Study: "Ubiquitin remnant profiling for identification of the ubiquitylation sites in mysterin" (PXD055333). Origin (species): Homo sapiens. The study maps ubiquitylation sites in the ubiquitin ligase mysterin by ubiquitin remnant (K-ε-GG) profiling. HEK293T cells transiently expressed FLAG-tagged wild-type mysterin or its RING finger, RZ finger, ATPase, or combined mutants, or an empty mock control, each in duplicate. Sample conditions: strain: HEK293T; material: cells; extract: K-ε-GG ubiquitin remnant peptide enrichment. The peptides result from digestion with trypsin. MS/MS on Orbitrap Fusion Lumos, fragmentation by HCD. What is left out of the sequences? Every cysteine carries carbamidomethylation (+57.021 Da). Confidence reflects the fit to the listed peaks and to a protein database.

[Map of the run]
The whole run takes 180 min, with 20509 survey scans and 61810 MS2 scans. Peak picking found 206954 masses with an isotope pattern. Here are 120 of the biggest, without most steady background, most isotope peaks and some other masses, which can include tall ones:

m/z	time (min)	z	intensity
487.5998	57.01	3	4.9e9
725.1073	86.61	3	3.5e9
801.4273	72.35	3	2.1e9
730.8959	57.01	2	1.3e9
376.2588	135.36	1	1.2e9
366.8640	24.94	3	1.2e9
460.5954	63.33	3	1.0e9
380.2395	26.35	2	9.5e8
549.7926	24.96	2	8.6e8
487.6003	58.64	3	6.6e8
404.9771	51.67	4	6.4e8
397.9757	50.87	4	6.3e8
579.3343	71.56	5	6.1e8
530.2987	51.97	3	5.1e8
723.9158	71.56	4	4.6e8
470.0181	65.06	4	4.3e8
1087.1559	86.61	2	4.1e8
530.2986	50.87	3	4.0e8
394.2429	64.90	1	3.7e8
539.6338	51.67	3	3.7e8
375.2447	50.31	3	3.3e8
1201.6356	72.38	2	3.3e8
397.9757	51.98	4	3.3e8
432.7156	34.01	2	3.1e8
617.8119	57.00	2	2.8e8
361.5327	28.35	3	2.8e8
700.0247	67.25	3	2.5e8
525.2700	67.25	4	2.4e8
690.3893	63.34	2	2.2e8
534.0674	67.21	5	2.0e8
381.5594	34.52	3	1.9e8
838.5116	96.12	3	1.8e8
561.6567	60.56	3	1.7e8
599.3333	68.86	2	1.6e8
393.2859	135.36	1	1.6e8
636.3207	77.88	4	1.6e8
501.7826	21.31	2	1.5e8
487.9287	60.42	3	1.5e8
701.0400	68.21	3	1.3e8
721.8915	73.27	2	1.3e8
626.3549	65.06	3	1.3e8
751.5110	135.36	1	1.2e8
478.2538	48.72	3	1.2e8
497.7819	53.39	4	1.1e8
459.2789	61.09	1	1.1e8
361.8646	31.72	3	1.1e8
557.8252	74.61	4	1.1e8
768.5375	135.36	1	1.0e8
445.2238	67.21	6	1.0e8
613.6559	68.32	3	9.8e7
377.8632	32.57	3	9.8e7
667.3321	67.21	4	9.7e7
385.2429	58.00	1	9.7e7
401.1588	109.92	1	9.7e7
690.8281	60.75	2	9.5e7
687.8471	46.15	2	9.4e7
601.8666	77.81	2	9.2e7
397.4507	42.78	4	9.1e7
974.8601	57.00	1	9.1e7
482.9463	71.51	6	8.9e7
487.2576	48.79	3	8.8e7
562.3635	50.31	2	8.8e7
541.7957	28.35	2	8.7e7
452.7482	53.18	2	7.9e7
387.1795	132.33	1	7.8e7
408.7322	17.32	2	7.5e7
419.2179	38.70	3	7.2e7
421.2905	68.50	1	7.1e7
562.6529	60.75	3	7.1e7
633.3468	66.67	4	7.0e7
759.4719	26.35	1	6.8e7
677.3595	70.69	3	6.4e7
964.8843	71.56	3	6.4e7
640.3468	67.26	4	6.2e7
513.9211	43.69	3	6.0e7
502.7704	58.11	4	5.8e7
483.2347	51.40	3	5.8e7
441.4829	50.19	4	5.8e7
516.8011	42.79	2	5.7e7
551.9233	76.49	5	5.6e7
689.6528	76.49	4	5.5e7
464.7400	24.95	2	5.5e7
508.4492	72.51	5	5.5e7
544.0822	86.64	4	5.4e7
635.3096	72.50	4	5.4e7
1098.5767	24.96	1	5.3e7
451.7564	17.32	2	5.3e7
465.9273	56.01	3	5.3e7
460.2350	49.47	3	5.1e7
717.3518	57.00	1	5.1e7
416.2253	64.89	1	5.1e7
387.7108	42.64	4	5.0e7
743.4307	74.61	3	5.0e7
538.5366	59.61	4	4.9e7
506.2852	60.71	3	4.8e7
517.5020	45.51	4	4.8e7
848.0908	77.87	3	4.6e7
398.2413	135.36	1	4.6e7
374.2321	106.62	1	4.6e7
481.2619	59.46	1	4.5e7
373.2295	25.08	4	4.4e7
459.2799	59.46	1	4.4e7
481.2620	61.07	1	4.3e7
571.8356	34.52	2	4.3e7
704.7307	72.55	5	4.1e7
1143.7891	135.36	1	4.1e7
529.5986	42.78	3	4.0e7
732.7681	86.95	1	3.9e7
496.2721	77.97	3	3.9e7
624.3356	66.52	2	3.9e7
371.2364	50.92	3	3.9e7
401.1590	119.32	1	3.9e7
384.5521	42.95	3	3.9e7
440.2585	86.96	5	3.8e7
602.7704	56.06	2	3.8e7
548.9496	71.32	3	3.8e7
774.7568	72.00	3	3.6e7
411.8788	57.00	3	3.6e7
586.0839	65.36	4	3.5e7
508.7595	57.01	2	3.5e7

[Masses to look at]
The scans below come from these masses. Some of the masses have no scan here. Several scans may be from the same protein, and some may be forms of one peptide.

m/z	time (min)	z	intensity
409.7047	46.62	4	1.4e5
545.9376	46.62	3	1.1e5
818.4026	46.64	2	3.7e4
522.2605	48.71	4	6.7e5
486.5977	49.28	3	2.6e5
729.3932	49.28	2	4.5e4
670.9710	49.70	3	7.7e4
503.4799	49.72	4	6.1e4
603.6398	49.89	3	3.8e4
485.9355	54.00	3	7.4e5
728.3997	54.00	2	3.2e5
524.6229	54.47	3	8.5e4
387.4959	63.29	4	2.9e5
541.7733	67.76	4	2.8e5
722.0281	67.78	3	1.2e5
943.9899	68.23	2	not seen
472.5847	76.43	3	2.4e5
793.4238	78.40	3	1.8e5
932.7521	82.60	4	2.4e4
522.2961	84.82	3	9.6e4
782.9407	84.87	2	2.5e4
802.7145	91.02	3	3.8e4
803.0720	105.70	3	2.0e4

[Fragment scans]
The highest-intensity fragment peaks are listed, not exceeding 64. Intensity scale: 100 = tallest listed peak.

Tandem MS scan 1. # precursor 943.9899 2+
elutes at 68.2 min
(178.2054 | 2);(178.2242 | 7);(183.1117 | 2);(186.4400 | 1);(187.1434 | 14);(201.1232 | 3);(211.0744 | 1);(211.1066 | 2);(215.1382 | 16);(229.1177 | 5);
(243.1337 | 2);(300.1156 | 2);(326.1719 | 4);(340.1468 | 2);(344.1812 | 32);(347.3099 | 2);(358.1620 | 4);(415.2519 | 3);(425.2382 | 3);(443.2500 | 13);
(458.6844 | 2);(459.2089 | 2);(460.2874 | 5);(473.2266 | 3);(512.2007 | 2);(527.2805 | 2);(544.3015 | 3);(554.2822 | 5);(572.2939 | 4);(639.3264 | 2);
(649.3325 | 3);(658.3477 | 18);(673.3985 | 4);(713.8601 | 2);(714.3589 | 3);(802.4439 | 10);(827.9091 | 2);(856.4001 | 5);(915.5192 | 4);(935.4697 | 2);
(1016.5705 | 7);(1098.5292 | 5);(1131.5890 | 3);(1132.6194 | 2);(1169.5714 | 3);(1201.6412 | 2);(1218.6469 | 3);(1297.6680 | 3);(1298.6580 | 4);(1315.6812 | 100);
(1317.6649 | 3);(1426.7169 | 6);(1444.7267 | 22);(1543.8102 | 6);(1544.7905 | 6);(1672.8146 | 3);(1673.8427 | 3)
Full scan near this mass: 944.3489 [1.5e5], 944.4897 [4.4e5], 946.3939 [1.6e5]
What each peak is: 187.14 [int(LT-CO)], 201.12 [a2], 211.11 [b2-H2O], 215.14 [int(LT)], 229.12 [b2], 243.13 [int(LE)], 326.17 [int(TLE-H2O)], 344.18 [int(TLE)], 415.25 [a4], 425.24 [b4-H2O], 443.25 [b4], 473.23 [int(TLEE)], 554.28 [b5-H2O], 572.29 [b5], 649.33 [y9-H2O++], 658.35 [y9++], 713.86 [y10-H2O++], 714.36 [y10-NH3++], 935.47 [parent-NH3++], 1297.67 [y9-H2O], 1298.66 [y9-NH3], 1315.68 [y9], 1426.72 [y10-H2O], 1444.73 [y10]
Proposed sequence: DLTLEENQVK(+114.04)KYHR
Match probability: 30%
Also possible: DLTLEENQVKK(+114.04)YHR, 30%; something else, 40%

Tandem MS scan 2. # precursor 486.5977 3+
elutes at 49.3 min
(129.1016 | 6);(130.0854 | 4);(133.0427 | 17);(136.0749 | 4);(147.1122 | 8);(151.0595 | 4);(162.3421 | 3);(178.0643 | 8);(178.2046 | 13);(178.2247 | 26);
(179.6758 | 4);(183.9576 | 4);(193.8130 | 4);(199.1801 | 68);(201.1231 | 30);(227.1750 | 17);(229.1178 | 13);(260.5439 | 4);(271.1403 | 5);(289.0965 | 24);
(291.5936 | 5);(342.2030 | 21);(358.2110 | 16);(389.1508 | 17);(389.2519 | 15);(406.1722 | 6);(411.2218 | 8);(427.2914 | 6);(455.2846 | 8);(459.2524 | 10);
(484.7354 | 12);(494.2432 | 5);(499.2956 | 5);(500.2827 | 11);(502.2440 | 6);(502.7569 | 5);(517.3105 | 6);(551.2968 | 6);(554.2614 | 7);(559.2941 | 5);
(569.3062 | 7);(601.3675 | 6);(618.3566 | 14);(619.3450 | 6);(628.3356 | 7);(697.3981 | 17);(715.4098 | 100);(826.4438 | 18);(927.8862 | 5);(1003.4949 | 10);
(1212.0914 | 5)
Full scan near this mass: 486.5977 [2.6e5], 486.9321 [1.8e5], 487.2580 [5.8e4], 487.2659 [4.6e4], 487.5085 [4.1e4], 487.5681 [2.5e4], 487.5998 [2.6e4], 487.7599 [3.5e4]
What each peak is: 129.10 [y1-H2O], 130.09 [y1-NH3], 133.04 [C(cam) immonium], 147.11 [y1], 199.18 [a2], 201.12 [int(ID-CO)], 227.18 [b2], 229.12 [int(ID)], 289.10 [int(CQ)], 342.20 [b3], 358.21 [y5++], 389.15 [int(DLC)], 389.25 [y2], 427.29 [a4], 455.28 [b4], 499.30 [y3-H2O], 500.28 [y3-NH3], 502.24 [y7++], 517.31 [y3], 569.31 [int(PTQK(+114.04))], 618.36 [y4], 697.40 [y5-H2O], 715.41 [y5], 826.44 [y6-NH3], 1003.49 [y7]
Proposed sequence: LIDLCQPTQK(+114.04)K
Match probability: 99%
Also possible: n/a

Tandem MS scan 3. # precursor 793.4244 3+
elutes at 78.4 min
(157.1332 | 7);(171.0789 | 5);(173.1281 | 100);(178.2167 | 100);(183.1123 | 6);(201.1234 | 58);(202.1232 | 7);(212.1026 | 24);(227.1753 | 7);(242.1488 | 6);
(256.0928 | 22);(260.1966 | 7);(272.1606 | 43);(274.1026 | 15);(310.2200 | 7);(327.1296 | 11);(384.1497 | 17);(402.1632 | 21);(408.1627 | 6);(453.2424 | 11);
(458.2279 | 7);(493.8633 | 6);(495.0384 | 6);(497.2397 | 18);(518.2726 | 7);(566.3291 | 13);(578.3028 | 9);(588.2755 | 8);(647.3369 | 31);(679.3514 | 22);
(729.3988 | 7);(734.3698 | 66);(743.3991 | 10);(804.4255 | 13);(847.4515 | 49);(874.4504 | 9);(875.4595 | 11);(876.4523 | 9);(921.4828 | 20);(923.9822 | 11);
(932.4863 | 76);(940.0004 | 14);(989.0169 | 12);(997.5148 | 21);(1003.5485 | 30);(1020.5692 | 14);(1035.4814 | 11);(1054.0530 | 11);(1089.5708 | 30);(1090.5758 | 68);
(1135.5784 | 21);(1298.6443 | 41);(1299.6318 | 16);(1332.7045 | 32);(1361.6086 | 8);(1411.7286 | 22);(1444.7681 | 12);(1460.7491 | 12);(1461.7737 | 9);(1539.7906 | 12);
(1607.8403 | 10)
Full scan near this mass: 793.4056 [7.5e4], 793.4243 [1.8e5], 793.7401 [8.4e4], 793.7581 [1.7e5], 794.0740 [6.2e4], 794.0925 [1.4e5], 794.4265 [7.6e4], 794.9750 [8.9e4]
What each peak is: 173.13 [a2], 183.11 [b2-H2O], 201.12 [b2], 256.09 [int(DGT-H2O)], 260.20 [y2], 272.16 [b3], 274.10 [int(DGT)], 518.27 [int(FQK(+114.04))], 647.34 [y7], 734.37 [y8], 804.43 [y15++], 847.45 [y9], 940.00 [y18++], 997.51 [y19++], 1003.55 [y11], 1054.05 [y20++], 1089.57 [y21++], 1090.58 [y12], 1332.70 [y13], 1607.84 [y15]
Proposed sequence: TVALDGTLFQK(+114.04)SGVISGGASDLK
Match probability: 99%
Also possible: n/a

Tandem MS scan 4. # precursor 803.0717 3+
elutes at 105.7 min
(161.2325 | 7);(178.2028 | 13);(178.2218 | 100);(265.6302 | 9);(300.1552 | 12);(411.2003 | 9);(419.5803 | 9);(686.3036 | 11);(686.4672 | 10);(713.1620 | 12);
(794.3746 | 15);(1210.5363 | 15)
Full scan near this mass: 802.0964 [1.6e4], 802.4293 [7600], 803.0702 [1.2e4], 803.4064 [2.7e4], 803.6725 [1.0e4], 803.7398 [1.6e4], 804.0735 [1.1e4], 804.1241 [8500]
What each peak is: 300.16 [b3], 794.37 [y6], 1210.54 [y10]
Proposed sequence: DALVMAQILK(+114.04)DMGITEYEPR
Match probability: 60%
Also possible: something else, 40%

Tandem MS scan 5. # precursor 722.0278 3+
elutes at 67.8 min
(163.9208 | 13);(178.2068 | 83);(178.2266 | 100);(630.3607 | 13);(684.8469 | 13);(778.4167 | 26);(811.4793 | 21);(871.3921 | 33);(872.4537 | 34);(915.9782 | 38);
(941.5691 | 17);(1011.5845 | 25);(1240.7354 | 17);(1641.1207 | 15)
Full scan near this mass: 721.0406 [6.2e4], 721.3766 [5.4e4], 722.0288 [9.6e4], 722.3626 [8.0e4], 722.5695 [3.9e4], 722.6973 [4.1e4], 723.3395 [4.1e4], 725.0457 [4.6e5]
What each peak is: 778.42 [y13++], 811.48 [y6], 872.45 [y15++], 915.98 [y16++], 1011.58 [y8]
Proposed sequence: ADFSGMSQTDLSLSK(+114.04)VVHK
Match probability: 85%
Also possible: ADFSGMSQTDLSLSKVVHK(+114.04), 5%

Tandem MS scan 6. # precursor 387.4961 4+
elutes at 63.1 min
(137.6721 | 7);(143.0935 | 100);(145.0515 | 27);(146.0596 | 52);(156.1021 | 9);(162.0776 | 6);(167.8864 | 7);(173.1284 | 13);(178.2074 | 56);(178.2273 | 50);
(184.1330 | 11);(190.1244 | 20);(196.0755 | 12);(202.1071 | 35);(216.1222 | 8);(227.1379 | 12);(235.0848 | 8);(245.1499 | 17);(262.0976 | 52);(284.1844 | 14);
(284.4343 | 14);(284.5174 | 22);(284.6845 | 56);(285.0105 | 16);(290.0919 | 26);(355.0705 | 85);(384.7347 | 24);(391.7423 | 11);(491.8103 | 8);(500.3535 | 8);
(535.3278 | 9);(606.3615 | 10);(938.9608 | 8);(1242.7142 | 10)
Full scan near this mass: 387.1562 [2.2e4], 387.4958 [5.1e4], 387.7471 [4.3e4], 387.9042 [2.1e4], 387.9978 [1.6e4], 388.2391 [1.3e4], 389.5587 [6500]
What each peak is: no ion series assigned
Proposed sequence: unassigned

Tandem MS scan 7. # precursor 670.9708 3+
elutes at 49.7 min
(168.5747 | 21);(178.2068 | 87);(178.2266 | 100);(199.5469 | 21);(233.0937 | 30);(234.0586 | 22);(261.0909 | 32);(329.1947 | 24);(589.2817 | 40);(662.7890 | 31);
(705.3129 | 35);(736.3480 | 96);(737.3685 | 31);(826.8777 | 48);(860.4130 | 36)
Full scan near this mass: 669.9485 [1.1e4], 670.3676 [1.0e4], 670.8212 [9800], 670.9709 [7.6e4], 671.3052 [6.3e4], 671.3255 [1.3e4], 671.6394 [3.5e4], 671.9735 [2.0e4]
What each peak is: 233.09 [a2], 261.09 [b2], 589.28 [y4], 705.31 [y11++], 736.35 [y5]
Proposed sequence: EMVK(+114.04)AEEDTQFNYHR
Match probability: 90%
Also possible: n/a

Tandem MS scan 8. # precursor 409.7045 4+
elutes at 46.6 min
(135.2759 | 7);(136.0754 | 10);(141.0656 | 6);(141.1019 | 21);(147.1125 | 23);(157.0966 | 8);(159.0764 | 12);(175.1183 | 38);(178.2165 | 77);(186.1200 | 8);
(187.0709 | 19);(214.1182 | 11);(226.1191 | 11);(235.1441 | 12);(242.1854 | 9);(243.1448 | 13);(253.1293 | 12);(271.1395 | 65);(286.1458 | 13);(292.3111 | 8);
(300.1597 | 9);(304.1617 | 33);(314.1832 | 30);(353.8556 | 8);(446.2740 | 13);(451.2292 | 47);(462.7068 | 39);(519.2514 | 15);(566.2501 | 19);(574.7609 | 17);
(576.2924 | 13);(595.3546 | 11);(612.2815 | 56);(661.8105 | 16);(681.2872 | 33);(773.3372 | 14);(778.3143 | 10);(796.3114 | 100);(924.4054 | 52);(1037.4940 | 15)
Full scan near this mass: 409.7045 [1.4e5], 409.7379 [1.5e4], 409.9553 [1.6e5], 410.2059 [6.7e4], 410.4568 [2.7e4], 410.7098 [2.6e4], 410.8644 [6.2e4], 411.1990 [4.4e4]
What each peak is: 157.10 [int(VG)], 159.08 [int(GE-CO)], 175.12 [y1], 187.07 [int(GE)], 226.12 [y3++], 242.19 [int(LK)], 300.16 [b5++], 304.16 [y2], 314.18 [b2], 451.23 [y3], 462.71 [y7++], 519.25 [y8++], 566.25 [y4], 574.76 [y9-H2O++], 612.28 [y10++], 661.81 [y11++], 681.29 [y5], 796.31 [y6], 924.41 [y7], 1037.49 [y8]
Proposed sequence: AK(+114.04)VGELKDDDFER
Match probability: 99%
Also possible: n/a

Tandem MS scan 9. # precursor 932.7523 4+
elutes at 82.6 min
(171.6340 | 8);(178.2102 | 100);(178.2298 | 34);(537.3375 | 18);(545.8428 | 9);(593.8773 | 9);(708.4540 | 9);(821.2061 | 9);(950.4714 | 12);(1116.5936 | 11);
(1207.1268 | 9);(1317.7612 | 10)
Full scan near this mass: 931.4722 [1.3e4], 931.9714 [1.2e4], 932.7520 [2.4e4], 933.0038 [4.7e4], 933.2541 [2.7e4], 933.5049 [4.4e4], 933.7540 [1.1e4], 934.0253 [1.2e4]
What each peak is: 537.34 [b9-NH3++], 545.84 [b9++], 593.88 [b10-NH3++], 708.45 [b5], 950.47 [y19++], 1116.59 [y10]
Proposed sequence: RK(+114.04)PVLPALTINPTIAEGPSPTSEGASEANLVDLQK
Match probability: 60%
Also possible: something else, 40%

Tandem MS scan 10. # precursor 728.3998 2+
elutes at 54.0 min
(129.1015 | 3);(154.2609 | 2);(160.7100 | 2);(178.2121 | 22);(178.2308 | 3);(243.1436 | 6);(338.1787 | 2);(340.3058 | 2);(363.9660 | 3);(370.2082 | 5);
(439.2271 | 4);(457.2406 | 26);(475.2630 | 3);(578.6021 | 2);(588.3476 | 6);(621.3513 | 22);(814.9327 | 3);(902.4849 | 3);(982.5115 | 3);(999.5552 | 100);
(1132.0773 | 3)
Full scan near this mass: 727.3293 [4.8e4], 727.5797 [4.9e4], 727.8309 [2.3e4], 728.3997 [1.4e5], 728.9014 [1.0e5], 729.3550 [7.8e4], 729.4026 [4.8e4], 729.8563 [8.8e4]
What each peak is: 439.23 [b3-H2O], 457.24 [b3], 475.26 [y4], 588.35 [y5], 621.35 [y10++], 999.56 [y9]
Proposed sequence: DVK(+114.04)PSNILVNSR
Match probability: 90%
Also possible: n/a

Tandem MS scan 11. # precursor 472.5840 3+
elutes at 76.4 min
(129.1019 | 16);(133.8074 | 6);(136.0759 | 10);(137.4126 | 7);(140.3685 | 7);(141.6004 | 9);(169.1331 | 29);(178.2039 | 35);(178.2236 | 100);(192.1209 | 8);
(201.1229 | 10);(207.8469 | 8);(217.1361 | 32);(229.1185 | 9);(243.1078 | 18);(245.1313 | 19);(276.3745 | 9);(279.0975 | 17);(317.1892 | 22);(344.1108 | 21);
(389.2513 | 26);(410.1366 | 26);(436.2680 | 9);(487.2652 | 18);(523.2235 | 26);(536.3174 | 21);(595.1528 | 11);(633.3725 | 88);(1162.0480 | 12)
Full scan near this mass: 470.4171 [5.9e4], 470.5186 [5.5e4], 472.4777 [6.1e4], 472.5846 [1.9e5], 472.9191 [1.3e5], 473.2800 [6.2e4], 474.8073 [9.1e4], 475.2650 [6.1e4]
What each peak is: 129.10 [y1-H2O], 136.08 [Y immonium], 217.14 [a2], 245.13 [b2], 317.19 [y4++], 389.25 [y2], 410.14 [int(MYD)], 487.27 [int(PFK(+114.04))], 523.22 [b4], 536.32 [y3], 633.37 [y4]
Proposed sequence: IMYDIFPFK(+114.04)K
Match probability: 95%
Also possible: n/a

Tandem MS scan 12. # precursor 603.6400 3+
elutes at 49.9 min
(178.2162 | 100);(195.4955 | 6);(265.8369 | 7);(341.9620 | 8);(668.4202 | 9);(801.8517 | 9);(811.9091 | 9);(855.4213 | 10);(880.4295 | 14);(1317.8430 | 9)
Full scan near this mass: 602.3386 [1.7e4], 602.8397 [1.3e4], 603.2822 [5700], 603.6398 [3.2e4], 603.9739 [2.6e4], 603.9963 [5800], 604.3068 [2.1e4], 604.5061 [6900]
What each peak is: 811.91 [y12++], 855.42 [y13++], 880.43 [y7]
Proposed sequence: VSK(+114.04)NEEKPVQMMFK
Match probability: 40%
Also possible: VSKNEEK(+114.04)PVQMMFK, 15%; something else, 45%

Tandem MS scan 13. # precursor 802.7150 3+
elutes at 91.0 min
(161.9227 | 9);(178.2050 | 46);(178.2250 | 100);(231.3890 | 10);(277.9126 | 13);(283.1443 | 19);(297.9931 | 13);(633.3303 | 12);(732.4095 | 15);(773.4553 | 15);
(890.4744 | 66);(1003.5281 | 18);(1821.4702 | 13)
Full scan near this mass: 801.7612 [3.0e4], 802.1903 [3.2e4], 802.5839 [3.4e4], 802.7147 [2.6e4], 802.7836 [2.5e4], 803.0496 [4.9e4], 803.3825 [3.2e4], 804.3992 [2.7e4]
What each peak is: 283.14 [a2], 633.33 [y4], 732.41 [y5], 890.47 [y7]
Proposed sequence: FYQAEMEELDFISAVEK(+114.04)SR
Match probability: 60%
Also possible: something else, 40%

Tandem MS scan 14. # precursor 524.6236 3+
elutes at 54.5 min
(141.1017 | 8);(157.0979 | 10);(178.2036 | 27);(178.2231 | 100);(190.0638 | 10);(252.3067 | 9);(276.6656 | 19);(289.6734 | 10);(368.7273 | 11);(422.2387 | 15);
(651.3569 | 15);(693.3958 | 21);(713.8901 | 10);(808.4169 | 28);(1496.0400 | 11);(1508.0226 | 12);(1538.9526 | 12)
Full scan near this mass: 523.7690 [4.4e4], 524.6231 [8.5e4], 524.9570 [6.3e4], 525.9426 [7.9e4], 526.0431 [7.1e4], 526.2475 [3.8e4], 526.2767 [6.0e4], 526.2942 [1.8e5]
What each peak is: 422.24 [y3], 651.36 [b5], 693.40 [y6], 808.42 [y7]
Proposed sequence: HK(+114.04)TVALDGTLFQK
Match probability: 90%
Also possible: n/a

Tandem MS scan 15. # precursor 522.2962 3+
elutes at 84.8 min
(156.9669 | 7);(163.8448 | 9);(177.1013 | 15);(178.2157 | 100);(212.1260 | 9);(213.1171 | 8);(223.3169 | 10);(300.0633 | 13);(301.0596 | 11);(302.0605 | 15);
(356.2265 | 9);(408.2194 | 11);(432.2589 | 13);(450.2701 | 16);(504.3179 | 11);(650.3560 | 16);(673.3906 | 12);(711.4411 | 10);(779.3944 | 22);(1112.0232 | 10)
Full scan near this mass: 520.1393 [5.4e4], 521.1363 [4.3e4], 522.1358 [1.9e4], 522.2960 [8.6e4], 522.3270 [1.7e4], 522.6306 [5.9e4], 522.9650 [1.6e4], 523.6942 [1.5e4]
What each peak is: 177.10 [a2], 408.22 [y3], 650.36 [y5], 673.39 [b5], 779.39 [y6]
Proposed sequence: GFLK(+114.04)LIEIENFK
Match probability: 90%
Also possible: n/a

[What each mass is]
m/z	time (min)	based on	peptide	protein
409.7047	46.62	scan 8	AK(+114.04)VGELKDDDFER	MAP2K2
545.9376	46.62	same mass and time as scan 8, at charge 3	AK(+114.04)VGELKDDDFER	MAP2K2
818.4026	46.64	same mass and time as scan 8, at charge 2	AK(+114.04)VGELKDDDFER	MAP2K2
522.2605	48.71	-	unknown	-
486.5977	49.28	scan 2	LIDLCQPTQK(+114.04)K	SMC1A
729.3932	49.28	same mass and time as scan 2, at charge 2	LIDLCQPTQK(+114.04)K	SMC1A
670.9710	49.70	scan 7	EMVK(+114.04)AEEDTQFNYHR	SMC1A
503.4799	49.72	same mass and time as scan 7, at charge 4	EMVK(+114.04)AEEDTQFNYHR	SMC1A
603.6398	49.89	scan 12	VSK(+114.04)NEEKPVQMMFK (only a guess)	SERPINB6, if the peptide is right
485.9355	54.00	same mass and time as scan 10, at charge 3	DVK(+114.04)PSNILVNSR	MAP2K2 (or a close relative)
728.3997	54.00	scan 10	DVK(+114.04)PSNILVNSR	MAP2K2 (or a close relative)
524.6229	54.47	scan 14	HK(+114.04)TVALDGTLFQK	SMC1A
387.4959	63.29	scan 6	unknown	-
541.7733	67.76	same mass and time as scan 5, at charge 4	ADFSGMSQTDLSLSK(+114.04)VVHK (site uncertain)	SERPINB6
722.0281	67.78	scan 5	ADFSGMSQTDLSLSK(+114.04)VVHK (site uncertain)	SERPINB6
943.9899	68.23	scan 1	DLTLEENQVK(+114.04)KYHR (only a guess)	SMC1A, if the peptide is right
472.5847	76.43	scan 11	IMYDIFPFK(+114.04)K	INTS13
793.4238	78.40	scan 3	TVALDGTLFQK(+114.04)SGVISGGASDLK	SMC1A
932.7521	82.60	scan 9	RK(+114.04)PVLPALTINPTIAEGPSPTSEGASEANLVDLQK (uncertain)	MAP2K2, if the peptide is right
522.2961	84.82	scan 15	GFLK(+114.04)LIEIENFK	SMC1A
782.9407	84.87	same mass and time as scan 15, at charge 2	GFLK(+114.04)LIEIENFK	SMC1A
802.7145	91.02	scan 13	FYQAEMEELDFISAVEK(+114.04)SR (uncertain)	SERPINB6, if the peptide is right
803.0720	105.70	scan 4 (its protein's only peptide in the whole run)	DALVMAQILK(+114.04)DMGITEYEPR (uncertain)	TAF9B, if the peptide is right (rests on one peptide)

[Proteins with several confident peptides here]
- Scans 2, 3, 7, 14 and 15: 5 peptides of Structural maintenance of chromosomes protein 1A (SMC1A, Q14683). These scans cover residues 2-13, 174-188, 519-529 and 636-660 of its 1233 residues. Scan 1 may belong here too.
- Scans 8 and 10: 2 peptides of Dual specificity mitogen-activated protein kinase kinase 2 (MAP2K2, P36507). These scans cover residues 62-74 and 194-205 of its 400 residues. 1 of the peptides could also come from a close relative. Scan 9 may belong here too.